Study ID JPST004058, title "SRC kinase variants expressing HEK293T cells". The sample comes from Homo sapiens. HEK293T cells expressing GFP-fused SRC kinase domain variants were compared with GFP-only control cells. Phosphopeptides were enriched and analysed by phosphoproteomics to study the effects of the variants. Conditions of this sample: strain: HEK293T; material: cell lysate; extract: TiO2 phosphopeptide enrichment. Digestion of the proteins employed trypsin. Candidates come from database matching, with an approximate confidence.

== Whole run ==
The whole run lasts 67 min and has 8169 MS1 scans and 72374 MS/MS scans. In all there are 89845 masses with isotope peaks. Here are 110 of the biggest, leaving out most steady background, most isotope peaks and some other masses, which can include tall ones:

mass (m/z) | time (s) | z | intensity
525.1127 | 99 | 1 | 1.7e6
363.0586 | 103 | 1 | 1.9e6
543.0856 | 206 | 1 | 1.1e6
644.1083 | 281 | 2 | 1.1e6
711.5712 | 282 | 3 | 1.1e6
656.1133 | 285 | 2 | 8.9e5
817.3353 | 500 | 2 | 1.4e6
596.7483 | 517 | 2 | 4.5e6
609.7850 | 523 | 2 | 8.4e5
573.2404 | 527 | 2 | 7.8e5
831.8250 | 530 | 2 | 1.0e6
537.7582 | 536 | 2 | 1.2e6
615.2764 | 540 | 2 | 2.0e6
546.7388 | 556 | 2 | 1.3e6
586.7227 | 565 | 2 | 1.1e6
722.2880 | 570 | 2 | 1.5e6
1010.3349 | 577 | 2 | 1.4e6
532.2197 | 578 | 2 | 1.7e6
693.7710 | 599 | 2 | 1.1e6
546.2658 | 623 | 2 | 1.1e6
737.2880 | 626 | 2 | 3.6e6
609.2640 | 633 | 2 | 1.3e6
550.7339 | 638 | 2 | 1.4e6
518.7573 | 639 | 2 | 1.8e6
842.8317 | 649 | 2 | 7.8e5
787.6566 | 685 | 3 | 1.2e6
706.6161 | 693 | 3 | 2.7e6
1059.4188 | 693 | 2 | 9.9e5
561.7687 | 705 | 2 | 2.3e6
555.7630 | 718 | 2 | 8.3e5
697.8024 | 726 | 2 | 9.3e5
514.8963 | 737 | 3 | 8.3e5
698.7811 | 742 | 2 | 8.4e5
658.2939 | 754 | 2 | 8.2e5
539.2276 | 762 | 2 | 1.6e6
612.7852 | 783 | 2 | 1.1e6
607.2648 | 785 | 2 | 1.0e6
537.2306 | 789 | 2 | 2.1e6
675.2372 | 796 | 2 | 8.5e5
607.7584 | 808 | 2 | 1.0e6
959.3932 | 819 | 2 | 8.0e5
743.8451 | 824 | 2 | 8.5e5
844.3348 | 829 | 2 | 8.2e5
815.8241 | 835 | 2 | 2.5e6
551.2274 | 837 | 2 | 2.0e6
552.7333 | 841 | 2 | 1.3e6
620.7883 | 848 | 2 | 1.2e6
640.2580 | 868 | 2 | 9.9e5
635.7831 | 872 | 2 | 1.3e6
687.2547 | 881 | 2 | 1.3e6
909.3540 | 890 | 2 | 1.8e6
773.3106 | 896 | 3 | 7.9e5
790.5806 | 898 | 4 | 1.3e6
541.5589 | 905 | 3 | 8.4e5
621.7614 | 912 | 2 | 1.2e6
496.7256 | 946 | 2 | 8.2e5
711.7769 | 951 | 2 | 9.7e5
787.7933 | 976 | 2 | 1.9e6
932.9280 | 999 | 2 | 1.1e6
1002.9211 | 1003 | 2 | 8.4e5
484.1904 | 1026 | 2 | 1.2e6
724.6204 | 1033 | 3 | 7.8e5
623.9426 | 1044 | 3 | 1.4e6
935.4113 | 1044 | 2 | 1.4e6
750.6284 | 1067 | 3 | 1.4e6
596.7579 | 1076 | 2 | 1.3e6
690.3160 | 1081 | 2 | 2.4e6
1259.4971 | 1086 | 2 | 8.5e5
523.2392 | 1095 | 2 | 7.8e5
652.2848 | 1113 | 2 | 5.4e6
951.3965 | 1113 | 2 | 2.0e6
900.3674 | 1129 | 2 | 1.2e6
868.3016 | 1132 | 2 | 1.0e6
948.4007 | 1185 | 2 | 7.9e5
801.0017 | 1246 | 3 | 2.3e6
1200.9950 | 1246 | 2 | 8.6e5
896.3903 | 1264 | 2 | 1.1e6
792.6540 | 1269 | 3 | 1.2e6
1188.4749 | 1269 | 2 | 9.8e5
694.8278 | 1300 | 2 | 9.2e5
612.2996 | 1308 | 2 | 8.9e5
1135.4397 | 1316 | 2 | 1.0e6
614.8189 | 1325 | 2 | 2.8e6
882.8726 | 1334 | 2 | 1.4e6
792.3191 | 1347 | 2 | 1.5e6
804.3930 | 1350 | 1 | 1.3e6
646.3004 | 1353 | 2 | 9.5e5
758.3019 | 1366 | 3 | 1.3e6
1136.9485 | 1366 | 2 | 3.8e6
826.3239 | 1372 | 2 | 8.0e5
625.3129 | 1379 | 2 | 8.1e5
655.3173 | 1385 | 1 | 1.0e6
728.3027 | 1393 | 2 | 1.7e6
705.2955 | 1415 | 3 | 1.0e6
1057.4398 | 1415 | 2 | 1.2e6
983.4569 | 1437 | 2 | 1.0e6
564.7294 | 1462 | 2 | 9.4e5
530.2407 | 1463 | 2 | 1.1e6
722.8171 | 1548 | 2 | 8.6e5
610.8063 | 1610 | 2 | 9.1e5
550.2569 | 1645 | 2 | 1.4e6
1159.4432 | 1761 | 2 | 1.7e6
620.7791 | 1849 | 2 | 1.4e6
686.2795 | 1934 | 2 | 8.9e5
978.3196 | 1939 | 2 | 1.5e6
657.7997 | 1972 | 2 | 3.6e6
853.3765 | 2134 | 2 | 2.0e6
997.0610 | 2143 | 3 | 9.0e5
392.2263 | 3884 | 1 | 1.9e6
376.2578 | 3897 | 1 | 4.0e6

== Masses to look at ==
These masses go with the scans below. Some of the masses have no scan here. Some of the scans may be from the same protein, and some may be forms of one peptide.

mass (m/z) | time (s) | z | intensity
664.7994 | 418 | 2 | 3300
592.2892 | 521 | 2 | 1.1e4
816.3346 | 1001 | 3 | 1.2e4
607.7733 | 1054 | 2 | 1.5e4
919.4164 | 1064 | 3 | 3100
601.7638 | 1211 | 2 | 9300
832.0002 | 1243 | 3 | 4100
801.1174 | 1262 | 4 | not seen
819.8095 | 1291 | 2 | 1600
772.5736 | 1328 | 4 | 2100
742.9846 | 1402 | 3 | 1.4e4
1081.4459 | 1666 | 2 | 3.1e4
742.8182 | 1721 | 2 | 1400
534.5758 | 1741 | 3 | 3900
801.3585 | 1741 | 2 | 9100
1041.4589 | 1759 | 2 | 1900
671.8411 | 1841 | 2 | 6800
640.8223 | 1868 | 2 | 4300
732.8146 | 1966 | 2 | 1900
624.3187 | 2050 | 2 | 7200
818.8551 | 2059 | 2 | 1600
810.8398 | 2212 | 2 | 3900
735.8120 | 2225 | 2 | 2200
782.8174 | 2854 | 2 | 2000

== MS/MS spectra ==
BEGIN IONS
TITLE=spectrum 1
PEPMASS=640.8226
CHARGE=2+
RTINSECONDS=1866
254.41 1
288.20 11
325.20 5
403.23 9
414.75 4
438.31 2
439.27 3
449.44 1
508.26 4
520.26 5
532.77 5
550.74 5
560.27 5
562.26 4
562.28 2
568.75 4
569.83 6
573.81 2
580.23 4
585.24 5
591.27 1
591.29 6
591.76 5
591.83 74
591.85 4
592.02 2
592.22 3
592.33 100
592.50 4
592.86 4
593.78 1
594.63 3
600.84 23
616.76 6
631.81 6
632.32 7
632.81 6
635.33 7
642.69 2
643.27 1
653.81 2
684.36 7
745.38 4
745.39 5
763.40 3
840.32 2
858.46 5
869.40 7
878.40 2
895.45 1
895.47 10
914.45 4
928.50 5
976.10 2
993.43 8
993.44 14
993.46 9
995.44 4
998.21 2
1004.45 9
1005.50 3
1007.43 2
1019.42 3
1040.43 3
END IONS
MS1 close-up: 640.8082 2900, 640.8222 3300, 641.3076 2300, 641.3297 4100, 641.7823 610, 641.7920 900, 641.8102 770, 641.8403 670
Possible peptides: {"RVS(+79.97)LVGADDLR": 0.99}
Source protein: Protein scribble homolog (SCRIB, Q14160)
Peak identities: 288.20: y2, 325.20: b3-H3PO4, 403.23: y3, 591.83: precursor-H3PO4^2, 631.81: precursor-H2O^2, 632.32: precursor-NH3^2, 635.33: b5, 745.38: y7, 858.46: y8, 878.40: b8, 895.47: b9-H3PO4, 993.44: b9, 1007.43: y9-H2O

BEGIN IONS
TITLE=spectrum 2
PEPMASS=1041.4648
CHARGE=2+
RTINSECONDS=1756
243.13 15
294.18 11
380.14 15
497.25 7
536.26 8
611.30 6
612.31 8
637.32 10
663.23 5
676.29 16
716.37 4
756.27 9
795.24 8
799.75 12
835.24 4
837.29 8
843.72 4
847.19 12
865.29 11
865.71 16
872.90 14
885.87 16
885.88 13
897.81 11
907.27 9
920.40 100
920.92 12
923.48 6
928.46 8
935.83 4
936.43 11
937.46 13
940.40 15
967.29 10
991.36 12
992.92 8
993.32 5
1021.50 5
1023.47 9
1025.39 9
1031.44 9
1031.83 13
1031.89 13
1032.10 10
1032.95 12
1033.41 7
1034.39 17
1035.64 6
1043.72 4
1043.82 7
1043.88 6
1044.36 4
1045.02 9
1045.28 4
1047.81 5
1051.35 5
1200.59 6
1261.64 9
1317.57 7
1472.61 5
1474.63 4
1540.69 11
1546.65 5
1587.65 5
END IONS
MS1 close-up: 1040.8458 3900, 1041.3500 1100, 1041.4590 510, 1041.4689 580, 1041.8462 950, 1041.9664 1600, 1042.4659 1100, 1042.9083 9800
Possible peptides: {"IEPGVDPDDTYNETPYEK": 0.60, "something else": 0.40}
Source protein: Aminopeptidase B (RNPEP, Q9H4A4), if the peptide is right
Peak identities: 380.14: internal DTY, 536.26: y4, 611.30: b6, 637.32: y5, 920.40: y16^2, 1032.95: precursor-NH3^2, 1546.65: b14

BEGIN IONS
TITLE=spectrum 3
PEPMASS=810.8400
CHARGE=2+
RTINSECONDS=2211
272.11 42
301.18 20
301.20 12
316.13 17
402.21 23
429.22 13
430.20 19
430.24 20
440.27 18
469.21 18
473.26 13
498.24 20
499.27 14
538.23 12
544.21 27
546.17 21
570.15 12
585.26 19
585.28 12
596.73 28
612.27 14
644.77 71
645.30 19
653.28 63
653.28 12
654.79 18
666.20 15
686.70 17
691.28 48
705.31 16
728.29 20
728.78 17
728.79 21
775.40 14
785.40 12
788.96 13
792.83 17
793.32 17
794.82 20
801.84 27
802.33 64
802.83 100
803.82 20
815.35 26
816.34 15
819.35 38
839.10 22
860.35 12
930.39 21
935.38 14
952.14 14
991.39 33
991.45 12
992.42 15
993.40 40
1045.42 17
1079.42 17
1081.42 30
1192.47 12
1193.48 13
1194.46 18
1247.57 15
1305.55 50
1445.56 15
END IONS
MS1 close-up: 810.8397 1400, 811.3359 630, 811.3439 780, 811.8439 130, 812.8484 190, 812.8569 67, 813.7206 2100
Possible peptides: {"WELNSGDGAFY(+79.97)GPK": 0.99}
Source protein: Threonine--tRNA ligase 1, cytoplasmic (TARS1, P26639)
Peak identities: 301.18: y3, 316.13: b2, 429.22: b3, 544.21: y4, 596.73: y11^2, 612.27: b5-H2O, 644.77: y12-NH3^2, 653.28: y12^2, 691.28: y5, 801.84: precursor-H2O^2, 802.33: b7, 930.39: b9, 991.39: y9, 1192.47: y11, 1193.48: y11 isotope, 1305.55: y12

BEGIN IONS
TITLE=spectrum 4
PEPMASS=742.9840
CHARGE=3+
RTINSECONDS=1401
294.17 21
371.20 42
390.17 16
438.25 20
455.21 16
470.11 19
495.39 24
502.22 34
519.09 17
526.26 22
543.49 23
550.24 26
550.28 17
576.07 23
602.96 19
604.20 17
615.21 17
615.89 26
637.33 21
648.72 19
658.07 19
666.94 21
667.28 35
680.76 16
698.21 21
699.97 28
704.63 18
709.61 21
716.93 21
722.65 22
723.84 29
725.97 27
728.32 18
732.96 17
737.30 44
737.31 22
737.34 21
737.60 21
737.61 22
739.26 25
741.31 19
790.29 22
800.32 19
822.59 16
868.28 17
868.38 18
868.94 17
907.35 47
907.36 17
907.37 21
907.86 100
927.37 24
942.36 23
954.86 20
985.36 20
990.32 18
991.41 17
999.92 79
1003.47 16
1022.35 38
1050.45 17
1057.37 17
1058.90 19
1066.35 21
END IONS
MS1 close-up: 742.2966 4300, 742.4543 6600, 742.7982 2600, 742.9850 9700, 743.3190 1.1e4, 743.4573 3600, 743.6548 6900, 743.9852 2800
Possible peptides: {"DIGKPEVEY(+79.97)DC(+57.02)DNLQHSK": 0.60, "something else": 0.40}
Source protein: E3 ubiquitin-protein ligase TRIM33 (TRIM33, Q9UPN9), if the peptide is right
Peak identities: 371.20: y3, 666.94: y16^3, 667.28: y16^3 isotope, 737.30: precursor-NH3^3, 907.36: y14^2, 991.41: y16-NH3^2, 999.92: y16^2

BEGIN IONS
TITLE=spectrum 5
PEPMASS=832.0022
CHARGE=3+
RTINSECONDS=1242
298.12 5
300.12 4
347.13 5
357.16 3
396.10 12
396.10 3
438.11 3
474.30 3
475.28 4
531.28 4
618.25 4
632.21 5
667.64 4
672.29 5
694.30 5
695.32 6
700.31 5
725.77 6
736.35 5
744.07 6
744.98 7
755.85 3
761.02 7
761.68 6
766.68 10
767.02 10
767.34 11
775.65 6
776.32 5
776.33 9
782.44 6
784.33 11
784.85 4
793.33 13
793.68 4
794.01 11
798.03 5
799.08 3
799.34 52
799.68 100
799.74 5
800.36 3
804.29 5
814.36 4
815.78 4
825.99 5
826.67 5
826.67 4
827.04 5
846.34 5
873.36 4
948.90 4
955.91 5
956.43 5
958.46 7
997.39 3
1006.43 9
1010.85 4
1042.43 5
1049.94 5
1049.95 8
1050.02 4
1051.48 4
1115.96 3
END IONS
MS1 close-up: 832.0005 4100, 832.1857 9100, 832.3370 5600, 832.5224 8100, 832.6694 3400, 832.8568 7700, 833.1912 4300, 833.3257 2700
Possible peptides: {"S(+79.97)PMSTNSSVHTGS(+79.97)DVEQDAEKK": 0.50, "S(+79.97)PMSTNSSVHT(+79.97)GSDVEQDAEKK": 0.15, "S(+79.97)PMSTNSS(+79.97)VHTGSDVEQDAEKK": 0.10, "S(+79.97)PMSTNS(+79.97)SVHTGSDVEQDAEKK": 0.10}
Same sequence; the site is what is uncertain.
Source protein: MYND-type zinc finger-containing chromatin reader ZMYND8 (ZMYND8, Q9ULU4)
Peak identities (first sequence): 298.12: b3-H3PO4, 396.10: b3, 475.28: y4, 700.31: y19^3, 725.77: b14-H3PO4^2, 776.33: y21^3, 799.34: precursor-H3PO4^3, 799.68: precursor-H3PO4^3 isotope, 815.78: b15-NH3^2, 825.99: precursor-H2O^3, 873.36: b9-H3PO4, 955.91: y17^2, 1006.43: y18^2, 1049.95: y19^2

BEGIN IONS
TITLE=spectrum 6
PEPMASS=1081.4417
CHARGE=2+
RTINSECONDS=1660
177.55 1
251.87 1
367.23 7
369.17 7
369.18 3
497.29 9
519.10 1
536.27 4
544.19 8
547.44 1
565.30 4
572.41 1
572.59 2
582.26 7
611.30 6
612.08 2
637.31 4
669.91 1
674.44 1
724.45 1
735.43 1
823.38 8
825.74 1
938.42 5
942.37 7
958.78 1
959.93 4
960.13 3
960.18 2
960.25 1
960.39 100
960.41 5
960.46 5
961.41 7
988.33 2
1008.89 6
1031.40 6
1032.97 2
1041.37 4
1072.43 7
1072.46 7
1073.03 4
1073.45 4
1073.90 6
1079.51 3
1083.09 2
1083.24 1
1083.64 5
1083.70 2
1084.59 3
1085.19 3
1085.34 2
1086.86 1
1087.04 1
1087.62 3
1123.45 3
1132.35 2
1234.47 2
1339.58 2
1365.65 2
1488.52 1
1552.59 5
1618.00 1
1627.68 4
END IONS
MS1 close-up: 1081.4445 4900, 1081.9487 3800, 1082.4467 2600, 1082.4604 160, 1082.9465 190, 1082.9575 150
Possible peptides: {"IEPGVDPDDTY(+79.97)NETPYEK": 0.85, "something else": 0.15}
Source protein: Aminopeptidase B (RNPEP, Q9H4A4)
Peak identities: 369.17: internal PGVD, 536.27: y4, 611.30: b6, 637.31: y5, 823.38: b8, 938.42: b9, 960.39: y16^2, 1072.43: precursor-H2O^2, 1123.45: y8

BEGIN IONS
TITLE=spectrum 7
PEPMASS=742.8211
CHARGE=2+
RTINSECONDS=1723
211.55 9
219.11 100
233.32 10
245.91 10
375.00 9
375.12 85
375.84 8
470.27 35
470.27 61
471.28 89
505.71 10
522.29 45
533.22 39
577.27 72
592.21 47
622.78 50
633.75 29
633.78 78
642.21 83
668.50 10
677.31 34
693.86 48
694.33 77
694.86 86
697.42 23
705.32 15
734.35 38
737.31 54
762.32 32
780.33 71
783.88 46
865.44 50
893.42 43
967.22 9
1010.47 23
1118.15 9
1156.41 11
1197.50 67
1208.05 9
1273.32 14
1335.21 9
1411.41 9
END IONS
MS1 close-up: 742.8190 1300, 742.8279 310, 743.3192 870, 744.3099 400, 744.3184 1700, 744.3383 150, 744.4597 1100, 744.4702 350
Possible peptides: {"AFEEDIET(+79.97)PPTR": 0.90}
Source protein: Chromodomain-helicase-DNA-binding protein 7 (CHD7, Q9P2D1)
Peak identities: 219.11: b2, 470.27: y4, 592.21: b5, 633.75: y10^2, 705.32: b6, 762.32: y6-H2O, 780.33: y6, 893.42: y7

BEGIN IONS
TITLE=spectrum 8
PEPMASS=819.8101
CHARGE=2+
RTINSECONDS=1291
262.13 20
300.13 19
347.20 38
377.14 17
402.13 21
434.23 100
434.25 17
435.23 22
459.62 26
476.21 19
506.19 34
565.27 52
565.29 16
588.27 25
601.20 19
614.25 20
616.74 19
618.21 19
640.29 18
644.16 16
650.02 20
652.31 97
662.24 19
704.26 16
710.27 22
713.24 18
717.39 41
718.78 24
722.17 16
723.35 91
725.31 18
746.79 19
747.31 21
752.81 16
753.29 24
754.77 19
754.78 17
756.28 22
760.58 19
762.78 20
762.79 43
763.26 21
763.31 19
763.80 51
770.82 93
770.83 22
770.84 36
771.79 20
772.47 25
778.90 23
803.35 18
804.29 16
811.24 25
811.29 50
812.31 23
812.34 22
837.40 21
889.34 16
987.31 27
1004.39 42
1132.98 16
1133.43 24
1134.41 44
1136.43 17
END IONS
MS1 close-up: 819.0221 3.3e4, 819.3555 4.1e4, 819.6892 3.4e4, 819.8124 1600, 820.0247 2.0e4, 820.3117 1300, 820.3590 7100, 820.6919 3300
Possible peptides: {"NFDEES(+79.97)NASMSTAR": 0.99}
Source protein: Chromodomain-helicase-DNA-binding protein 7 (CHD7, Q9P2D1)
Peak identities: 347.20: y3, 377.14: b3, 434.23: y4, 506.19: b4, 565.27: y5, 618.21: b5-NH3, 652.31: y6, 704.26: b6-H3PO4, 723.35: y7, 762.79: y13^2, 770.82: precursor-H3PO4^2, 811.29: precursor-NH3^2, 837.40: y8, 889.34: b8-H3PO4, 987.31: b8, 1004.39: y9, 1133.43: y10

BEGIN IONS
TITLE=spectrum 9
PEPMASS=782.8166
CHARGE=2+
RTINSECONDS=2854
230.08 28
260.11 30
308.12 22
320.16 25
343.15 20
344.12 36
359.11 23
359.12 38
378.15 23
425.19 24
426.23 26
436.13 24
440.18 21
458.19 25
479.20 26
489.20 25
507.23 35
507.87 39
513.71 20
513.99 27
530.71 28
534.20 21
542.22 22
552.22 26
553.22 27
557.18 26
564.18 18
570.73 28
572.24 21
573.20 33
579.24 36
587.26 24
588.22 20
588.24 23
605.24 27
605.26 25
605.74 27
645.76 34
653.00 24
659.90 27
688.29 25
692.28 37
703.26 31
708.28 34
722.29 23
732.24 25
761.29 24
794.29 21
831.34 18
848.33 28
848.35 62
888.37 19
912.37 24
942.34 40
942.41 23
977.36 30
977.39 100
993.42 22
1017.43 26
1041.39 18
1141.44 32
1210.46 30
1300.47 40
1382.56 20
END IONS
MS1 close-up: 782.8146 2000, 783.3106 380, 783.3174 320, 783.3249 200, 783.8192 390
Possible peptides: {"DNEVDFQEYC(+57.02)VF": 0.99}
Source protein: Protein S100-A4 (S100A4, P26447)
Peak identities: 359.12: b3, 425.19: y3, 440.18: b4-H2O, 458.19: b4, 573.20: b5, 588.24: y4, 703.26: b6-NH3, 848.35: b7, 977.39: b8, 1300.47: b10

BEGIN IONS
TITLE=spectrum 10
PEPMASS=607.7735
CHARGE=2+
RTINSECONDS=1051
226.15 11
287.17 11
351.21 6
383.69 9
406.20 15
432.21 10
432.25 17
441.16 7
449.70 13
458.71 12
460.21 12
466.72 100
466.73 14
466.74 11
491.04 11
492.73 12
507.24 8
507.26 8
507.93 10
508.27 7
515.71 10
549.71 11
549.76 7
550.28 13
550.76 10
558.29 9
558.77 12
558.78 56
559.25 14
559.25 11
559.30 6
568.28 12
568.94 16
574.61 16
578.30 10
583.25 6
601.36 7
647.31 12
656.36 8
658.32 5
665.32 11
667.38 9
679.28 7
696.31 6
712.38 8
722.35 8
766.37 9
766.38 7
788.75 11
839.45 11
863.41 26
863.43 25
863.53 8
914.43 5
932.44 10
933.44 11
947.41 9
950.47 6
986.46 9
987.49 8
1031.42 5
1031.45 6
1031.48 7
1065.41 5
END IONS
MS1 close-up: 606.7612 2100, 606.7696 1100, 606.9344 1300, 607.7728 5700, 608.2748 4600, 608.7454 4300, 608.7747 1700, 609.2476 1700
Possible peptides: {"AIS(+79.97)PTSATSSGR": 0.99}
Source protein: Unconventional myosin-Va (MYO5A, Q9Y4I1)
Peak identities: 351.21: b4-H3PO4, 383.69: y8^2, 406.20: y4, 432.21: y9^2, 466.72: y10-H3PO4^2, 515.71: y10^2, 558.78: precursor-H3PO4^2, 578.30: y6, 647.31: y7-H2O, 665.32: y7, 766.37: y8, 863.41: y9, 932.44: y10-H3PO4, 933.44: y10-H3PO4 isotope

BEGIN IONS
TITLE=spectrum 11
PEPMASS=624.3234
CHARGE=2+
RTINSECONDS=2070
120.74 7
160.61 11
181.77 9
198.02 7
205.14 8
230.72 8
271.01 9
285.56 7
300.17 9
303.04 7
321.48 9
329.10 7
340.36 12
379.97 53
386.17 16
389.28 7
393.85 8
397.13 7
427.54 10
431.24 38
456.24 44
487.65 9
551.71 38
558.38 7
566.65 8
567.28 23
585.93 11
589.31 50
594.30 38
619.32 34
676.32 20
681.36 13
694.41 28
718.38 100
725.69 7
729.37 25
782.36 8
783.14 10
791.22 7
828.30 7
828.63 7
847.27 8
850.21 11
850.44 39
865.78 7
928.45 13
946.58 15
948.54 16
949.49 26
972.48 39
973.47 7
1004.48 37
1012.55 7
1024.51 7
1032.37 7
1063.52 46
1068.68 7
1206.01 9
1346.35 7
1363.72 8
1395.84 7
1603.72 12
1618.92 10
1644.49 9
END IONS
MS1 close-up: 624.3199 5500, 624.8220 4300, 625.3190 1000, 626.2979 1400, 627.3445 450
Possible peptides: {"ALDVMVSTFHK": 0.80, "something else": 0.20}
Source protein: Protein S100-A4 (S100A4, P26447), if the peptide is right
Peak identities: 431.24: y3, 619.32: y5, 718.38: y6, 1063.52: y9

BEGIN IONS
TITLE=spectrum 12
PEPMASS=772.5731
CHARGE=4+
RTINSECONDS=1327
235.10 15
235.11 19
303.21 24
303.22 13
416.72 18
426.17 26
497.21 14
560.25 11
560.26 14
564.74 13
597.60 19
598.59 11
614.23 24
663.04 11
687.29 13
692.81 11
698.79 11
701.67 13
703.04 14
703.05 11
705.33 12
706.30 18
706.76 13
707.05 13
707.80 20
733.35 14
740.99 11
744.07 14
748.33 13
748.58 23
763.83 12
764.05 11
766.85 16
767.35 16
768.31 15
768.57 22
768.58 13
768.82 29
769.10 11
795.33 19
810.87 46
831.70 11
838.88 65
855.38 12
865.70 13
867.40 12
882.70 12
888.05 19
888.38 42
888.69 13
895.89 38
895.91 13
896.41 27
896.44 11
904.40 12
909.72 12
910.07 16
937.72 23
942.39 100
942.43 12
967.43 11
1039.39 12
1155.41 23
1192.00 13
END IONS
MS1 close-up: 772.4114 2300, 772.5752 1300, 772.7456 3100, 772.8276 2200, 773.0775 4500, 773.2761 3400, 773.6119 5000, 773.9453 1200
Possible peptides: {"DFYAAHPS(+79.97)ADAANGSNEDRGEVADEDKR": 0.90}
Source protein: Polycomb complex protein BMI-1 (BMI1, P35226)
Peak identities: 235.11: a2, 303.22: y2, 426.17: b3, 497.21: b4, 564.74: b11-H3PO4^2, 597.60: y16^3, 687.29: b6-H2O, 707.05: y26^4, 733.35: y6, 766.85: y13^2, 767.35: y13^2 isotope, 768.31: precursor-NH3^4, 768.57: precursor-NH3^4 isotope, 768.82: precursor-NH3^4 2nd isotope, 838.88: y15^2, 888.05: y25^3, 888.38: y25^3 isotope, 895.89: y16^2, 942.39: y26^3, 942.43: b9-H3PO4, 1155.41: b10, 1192.00: y22^2

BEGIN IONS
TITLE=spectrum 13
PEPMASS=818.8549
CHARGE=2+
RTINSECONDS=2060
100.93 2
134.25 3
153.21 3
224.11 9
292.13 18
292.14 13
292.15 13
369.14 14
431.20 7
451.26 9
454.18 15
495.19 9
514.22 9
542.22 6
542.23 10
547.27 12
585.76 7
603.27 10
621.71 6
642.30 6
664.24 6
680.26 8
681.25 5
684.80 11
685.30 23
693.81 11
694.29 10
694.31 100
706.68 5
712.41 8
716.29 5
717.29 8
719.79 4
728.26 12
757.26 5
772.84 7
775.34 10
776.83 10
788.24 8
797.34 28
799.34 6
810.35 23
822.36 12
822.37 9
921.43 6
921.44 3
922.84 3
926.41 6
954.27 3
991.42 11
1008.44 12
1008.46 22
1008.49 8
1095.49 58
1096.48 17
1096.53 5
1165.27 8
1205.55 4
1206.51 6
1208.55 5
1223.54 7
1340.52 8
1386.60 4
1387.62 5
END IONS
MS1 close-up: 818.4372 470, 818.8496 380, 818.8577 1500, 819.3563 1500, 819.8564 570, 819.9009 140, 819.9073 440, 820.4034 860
Possible peptides: {"SYYQSSVQY(+79.97)LYR": 0.95, "SYYQSSVQYLY(+79.97)R": 0.05}
Same sequence; the site is what is uncertain.
Source protein: Dynein axonemal assembly factor 5 (DNAAF5, Q86Y56)
Peak identities (first sequence): 451.26: y3, 542.22: b4, 603.27: y9-H2O^2, 684.80: y10-H2O^2, 685.30: y10-NH3^2, 693.81: y10^2, 694.29: y4, 716.29: b6, 775.34: y11^2, 797.34: b7-H2O, 810.35: precursor-NH3^2, 822.36: y5, 921.43: y6, 926.41: b8-NH3, 991.42: y7-NH3, 1008.46: y7, 1095.49: y8, 1205.55: y9-H2O, 1206.51: y9-NH3, 1223.54: y9, 1386.60: y10

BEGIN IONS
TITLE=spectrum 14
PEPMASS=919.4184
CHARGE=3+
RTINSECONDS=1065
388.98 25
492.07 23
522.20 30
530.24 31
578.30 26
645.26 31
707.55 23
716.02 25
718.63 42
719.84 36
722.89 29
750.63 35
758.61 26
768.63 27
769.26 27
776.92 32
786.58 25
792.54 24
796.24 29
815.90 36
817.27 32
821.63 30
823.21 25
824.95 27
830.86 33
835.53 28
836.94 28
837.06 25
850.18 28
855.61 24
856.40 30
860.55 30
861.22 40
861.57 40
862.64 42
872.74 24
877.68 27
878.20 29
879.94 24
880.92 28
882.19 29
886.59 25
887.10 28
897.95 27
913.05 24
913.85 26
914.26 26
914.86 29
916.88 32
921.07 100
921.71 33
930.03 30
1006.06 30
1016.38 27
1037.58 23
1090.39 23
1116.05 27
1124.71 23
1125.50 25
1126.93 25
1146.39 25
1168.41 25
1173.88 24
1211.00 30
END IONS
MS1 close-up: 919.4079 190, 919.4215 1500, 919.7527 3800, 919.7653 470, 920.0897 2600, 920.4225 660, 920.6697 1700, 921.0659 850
Possible peptides: unassigned

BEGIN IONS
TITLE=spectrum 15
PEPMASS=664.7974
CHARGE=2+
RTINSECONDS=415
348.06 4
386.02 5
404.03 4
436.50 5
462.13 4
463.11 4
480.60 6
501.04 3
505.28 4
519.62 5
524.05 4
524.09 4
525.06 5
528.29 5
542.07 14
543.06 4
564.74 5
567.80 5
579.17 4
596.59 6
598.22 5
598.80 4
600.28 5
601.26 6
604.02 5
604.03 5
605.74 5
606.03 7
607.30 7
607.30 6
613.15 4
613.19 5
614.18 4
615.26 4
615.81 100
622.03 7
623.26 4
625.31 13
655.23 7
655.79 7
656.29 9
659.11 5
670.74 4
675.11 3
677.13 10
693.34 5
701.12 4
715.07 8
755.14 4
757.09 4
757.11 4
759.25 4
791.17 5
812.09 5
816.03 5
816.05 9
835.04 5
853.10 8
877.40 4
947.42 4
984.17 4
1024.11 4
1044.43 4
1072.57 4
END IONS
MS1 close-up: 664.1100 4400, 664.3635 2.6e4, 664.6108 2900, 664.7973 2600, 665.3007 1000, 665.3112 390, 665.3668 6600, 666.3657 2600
Possible peptides: {"KRS(+79.97)GNSDSIER": 0.55, "something else": 0.45}
Source protein: Aprataxin (APTX, Q7Z2E3), if the peptide is right
Peak identities: 615.81: precursor-H3PO4^2, 623.26: b5, 655.79: precursor-H2O^2, 656.29: precursor-NH3^2, 877.40: y8

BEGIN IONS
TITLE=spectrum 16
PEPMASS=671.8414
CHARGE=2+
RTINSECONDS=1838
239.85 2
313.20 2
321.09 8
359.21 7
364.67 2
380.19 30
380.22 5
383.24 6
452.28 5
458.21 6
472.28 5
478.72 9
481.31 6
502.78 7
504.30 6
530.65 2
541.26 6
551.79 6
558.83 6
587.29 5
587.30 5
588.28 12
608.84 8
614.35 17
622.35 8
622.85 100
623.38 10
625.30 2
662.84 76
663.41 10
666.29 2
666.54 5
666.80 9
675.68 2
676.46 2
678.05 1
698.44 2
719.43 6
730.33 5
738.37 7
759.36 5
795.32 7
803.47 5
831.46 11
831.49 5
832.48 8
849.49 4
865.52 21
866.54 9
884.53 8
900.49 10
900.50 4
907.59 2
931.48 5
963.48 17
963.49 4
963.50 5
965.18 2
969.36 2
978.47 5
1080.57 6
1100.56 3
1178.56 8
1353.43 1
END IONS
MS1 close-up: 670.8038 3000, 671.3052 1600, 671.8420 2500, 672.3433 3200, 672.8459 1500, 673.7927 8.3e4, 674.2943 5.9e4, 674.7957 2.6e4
Possible peptides: {"ELHPQLLS(+79.97)PTK": 0.85, "ELHPQLLSPT(+79.97)K": 0.10}
Same sequence; the site is what is uncertain.
Source protein: Guanine nucleotide exchange factor for Rab-3A (RAB3IL1, Q8TBN0)
Peak identities (first sequence): 380.19: b3, 452.28: internal PQLL, 587.29: b5-H2O, 588.28: b5-NH3, 622.85: precursor-H3PO4^2, 625.30: y5, 662.84: precursor-H2O^2, 738.37: y6, 803.47: a7, 831.46: b7, 865.52: y8-H3PO4, 900.49: b8-H3PO4, 963.49: y8, 1100.56: y9, 1178.56: b10-H2O

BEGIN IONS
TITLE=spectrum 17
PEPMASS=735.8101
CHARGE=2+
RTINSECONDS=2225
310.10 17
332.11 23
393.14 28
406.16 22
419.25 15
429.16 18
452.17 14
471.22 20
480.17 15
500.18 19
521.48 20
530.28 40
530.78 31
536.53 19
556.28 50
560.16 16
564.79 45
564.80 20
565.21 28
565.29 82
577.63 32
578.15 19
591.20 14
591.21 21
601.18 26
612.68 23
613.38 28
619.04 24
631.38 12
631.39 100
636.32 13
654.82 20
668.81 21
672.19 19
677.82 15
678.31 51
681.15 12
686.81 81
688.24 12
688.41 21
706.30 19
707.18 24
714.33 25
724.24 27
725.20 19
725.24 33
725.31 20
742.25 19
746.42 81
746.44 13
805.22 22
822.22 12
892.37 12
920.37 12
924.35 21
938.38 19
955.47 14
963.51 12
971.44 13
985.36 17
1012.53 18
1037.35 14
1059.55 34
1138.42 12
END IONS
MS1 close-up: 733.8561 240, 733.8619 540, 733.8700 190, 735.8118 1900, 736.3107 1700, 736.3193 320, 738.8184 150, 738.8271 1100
Possible peptides: {"EDS(+79.97)PSEDPVFLR": 0.85, "something else": 0.15}
Source protein: cGMP-dependent protein kinase 1 (PRKG1, Q13976)
Peak identities: 332.11: internal SED, 530.28: y9^2, 564.79: y10-H3PO4^2, 578.15: b5-H2O, 631.39: y5, 686.81: precursor-H3PO4^2, 707.18: b6-H2O, 725.20: b6, 742.25: b7-H3PO4, 746.42: y6, 822.22: b7-H2O, 938.38: b9-H3PO4, 1059.55: y9

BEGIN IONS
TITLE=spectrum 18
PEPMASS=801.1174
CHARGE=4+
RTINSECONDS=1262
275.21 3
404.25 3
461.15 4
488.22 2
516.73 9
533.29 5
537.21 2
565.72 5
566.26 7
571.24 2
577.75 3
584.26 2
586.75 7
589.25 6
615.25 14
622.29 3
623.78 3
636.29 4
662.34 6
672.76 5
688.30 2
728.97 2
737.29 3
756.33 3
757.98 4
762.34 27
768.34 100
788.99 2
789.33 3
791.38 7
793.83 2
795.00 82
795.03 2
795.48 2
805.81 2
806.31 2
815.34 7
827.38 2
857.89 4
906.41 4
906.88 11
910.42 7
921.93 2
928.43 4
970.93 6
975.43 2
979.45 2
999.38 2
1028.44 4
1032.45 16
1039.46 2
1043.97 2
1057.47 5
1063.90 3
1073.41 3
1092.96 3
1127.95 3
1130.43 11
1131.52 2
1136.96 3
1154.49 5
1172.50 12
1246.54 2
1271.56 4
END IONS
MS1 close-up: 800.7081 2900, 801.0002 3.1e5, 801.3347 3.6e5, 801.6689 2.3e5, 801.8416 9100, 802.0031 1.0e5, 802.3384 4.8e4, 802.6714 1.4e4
Possible peptides: {"LGPAEAGMLEKLEFEDEAVEDSESGVYMR": 0.60, "something else": 0.40}
Source protein: 5'-AMP-activated protein kinase subunit gamma-2 (PRKAG2, Q9UGJ0), if the peptide is right
Peak identities: 577.75: y10-H2O^2, 586.75: y10^2, 636.29: y11^2, 910.42: y8-H2O, 921.93: b17-NH3^2, 928.43: y8, 1043.97: y18-H2O^2, 1154.49: y10-H2O, 1172.50: y10, 1271.56: y11

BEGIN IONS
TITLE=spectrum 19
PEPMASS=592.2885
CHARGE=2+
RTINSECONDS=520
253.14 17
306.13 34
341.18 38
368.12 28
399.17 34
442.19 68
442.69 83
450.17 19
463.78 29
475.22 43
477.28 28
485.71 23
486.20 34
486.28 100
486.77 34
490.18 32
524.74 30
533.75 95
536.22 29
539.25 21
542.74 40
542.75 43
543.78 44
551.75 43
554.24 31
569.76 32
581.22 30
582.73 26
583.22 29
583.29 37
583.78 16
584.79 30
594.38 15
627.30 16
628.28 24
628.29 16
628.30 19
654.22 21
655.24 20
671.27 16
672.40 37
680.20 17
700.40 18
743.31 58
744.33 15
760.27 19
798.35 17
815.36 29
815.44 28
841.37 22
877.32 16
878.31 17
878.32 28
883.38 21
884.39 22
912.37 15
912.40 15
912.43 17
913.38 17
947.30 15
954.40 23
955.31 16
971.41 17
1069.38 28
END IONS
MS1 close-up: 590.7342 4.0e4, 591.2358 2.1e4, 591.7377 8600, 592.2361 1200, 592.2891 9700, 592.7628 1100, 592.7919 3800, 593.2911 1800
Possible peptides: none found

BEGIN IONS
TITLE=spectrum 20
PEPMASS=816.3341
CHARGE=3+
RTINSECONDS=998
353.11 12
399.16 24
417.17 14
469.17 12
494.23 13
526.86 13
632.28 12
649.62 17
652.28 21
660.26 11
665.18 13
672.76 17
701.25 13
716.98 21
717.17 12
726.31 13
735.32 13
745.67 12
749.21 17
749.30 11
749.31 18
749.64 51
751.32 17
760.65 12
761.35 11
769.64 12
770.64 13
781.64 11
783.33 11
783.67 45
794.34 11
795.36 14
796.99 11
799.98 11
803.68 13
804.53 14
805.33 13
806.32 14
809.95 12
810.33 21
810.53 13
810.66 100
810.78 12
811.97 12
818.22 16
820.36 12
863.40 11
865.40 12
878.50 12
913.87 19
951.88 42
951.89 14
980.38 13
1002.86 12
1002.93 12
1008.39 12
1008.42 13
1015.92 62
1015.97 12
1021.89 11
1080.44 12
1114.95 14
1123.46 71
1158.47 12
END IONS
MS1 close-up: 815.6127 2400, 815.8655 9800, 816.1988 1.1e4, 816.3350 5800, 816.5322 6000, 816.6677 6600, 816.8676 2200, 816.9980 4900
Possible peptides: {"NSSQQDNSSRES(+79.97)PSLEDEETK": 0.40, "NSSQQDNSSRESPS(+79.97)LEDEETK": 0.35, "NSSQQDNSS(+79.97)RESPSLEDEETK": 0.05, "NSSQQDNS(+79.97)SRESPSLEDEETK": 0.05}
Same sequence; the site is what is uncertain.
Source protein: Remodeling and spacing factor 1 (RSF1, Q96T23)
Peak identities (first sequence): 399.16: b4-H2O, 417.17: b4, 660.26: b6, 749.31: y19^3, 783.67: precursor-H3PO4^3, 810.33: precursor-H2O^3, 810.66: precursor-NH3^3, 863.40: y7, 913.87: b16^2, 951.88: y16^2, 1015.92: y17^2, 1114.95: y19-NH3^2, 1123.46: y19^2, 1158.47: y20-NH3^2

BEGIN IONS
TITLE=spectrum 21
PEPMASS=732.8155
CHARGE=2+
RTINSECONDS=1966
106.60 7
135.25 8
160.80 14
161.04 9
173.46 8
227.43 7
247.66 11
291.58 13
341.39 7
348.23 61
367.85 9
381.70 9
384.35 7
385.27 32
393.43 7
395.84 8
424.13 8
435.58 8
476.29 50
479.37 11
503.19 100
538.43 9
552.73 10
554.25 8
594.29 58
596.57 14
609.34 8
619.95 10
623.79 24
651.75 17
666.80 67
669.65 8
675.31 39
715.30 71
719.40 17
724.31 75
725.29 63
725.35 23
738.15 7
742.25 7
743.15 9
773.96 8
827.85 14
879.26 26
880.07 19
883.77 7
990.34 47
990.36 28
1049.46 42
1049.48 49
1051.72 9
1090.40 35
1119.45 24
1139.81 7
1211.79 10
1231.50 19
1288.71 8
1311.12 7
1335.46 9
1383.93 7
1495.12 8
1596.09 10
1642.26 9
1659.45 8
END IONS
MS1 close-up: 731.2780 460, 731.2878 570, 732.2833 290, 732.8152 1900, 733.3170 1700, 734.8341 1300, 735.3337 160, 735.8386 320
Possible peptides: {"DYHSY(+79.97)MLQISK": 0.98}
Source protein: STAGA complex 65 subunit gamma (SUPT7L, O94864)
Peak identities: 503.19: b4, 666.80: y10-NH3^2, 675.31: y10^2, 719.40: y6, 724.31: precursor-NH3^2, 990.34: b7, 1049.48: y8, 1231.50: b9

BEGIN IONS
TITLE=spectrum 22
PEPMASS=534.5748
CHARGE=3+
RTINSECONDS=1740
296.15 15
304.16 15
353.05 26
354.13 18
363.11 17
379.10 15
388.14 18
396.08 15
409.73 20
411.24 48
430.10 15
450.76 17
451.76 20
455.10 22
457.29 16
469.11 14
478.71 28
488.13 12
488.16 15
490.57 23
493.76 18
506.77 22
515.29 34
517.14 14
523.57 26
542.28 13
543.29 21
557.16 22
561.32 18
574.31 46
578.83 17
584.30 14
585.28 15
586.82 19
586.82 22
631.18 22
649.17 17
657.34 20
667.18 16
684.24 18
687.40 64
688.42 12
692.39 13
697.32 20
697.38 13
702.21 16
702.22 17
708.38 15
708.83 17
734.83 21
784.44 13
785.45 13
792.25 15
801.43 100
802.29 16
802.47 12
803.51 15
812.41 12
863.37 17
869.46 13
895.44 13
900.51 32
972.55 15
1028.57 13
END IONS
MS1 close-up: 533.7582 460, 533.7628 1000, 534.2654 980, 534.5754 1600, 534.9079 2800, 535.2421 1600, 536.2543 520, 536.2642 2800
Possible peptides: {"DAY(+79.97)SGGAVNLYHVR": 0.99}
Source protein: Proteasome subunit beta type-5 (PSMB5, P28074)
Peak identities: 411.24: y3, 430.10: b3, 450.76: y7^2, 517.14: b4, 543.29: y10^2, 574.31: y4, 586.82: y11^2, 631.18: b6, 687.40: y5, 702.21: b7, 734.83: y13-H2O^2, 801.43: y6, 900.51: y7, 1028.57: y9

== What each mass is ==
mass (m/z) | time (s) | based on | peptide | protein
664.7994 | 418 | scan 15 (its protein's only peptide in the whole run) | KRS(+79.97)GNSDSIER (uncertain) | APTX, if the peptide is right (rests on one peptide)
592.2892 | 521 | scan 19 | not assigned | -
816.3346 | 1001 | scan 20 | NSSQQDNSSRES(+79.97)PSLEDEETK (site uncertain) | RSF1
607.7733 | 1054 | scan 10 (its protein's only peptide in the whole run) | AIS(+79.97)PTSATSSGR | MYO5A (rests on one peptide)
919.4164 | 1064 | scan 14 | not assigned | -
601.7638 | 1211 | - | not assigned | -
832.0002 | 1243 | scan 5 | S(+79.97)PMSTNSSVHTGS(+79.97)DVEQDAEKK (site uncertain) | ZMYND8
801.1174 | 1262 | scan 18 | LGPAEAGMLEKLEFEDEAVEDSESGVYMR (uncertain) | PRKAG2, if the peptide is right
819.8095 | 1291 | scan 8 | NFDEES(+79.97)NASMSTAR | CHD7
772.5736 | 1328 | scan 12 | DFYAAHPS(+79.97)ADAANGSNEDRGEVADEDKR | BMI1
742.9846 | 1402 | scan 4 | DIGKPEVEY(+79.97)DC(+57.02)DNLQHSK (uncertain) | TRIM33, if the peptide is right
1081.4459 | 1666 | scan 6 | IEPGVDPDDTY(+79.97)NETPYEK | RNPEP
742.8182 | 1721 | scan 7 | AFEEDIET(+79.97)PPTR | CHD7
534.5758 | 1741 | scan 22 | DAY(+79.97)SGGAVNLYHVR | PSMB5
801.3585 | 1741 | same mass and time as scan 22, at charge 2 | DAY(+79.97)SGGAVNLYHVR | PSMB5
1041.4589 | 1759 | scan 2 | IEPGVDPDDTYNETPYEK (uncertain) | RNPEP, if the peptide is right
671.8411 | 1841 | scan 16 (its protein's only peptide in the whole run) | ELHPQLLS(+79.97)PTK (site uncertain) | RAB3IL1 (rests on one peptide)
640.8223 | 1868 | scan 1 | RVS(+79.97)LVGADDLR | SCRIB
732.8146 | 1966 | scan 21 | DYHSY(+79.97)MLQISK | SUPT7L
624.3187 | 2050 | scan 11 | ALDVMVSTFHK (uncertain) | S100A4, if the peptide is right
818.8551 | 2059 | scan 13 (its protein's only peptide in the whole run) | SYYQSSVQY(+79.97)LYR (site uncertain) | DNAAF5 (rests on one peptide)
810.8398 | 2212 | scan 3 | WELNSGDGAFY(+79.97)GPK | TARS1
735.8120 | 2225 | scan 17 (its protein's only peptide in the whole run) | EDS(+79.97)PSEDPVFLR | PRKG1 (rests on one peptide)
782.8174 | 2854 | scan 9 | DNEVDFQEYC(+57.02)VF | S100A4

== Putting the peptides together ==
- Scans 7 and 8: 2 peptides of Chromodomain-helicase-DNA-binding protein 7 (CHD7, Q9P2D1). These scans cover residues 2267-2280 and 2544-2555 of its 2997 residues.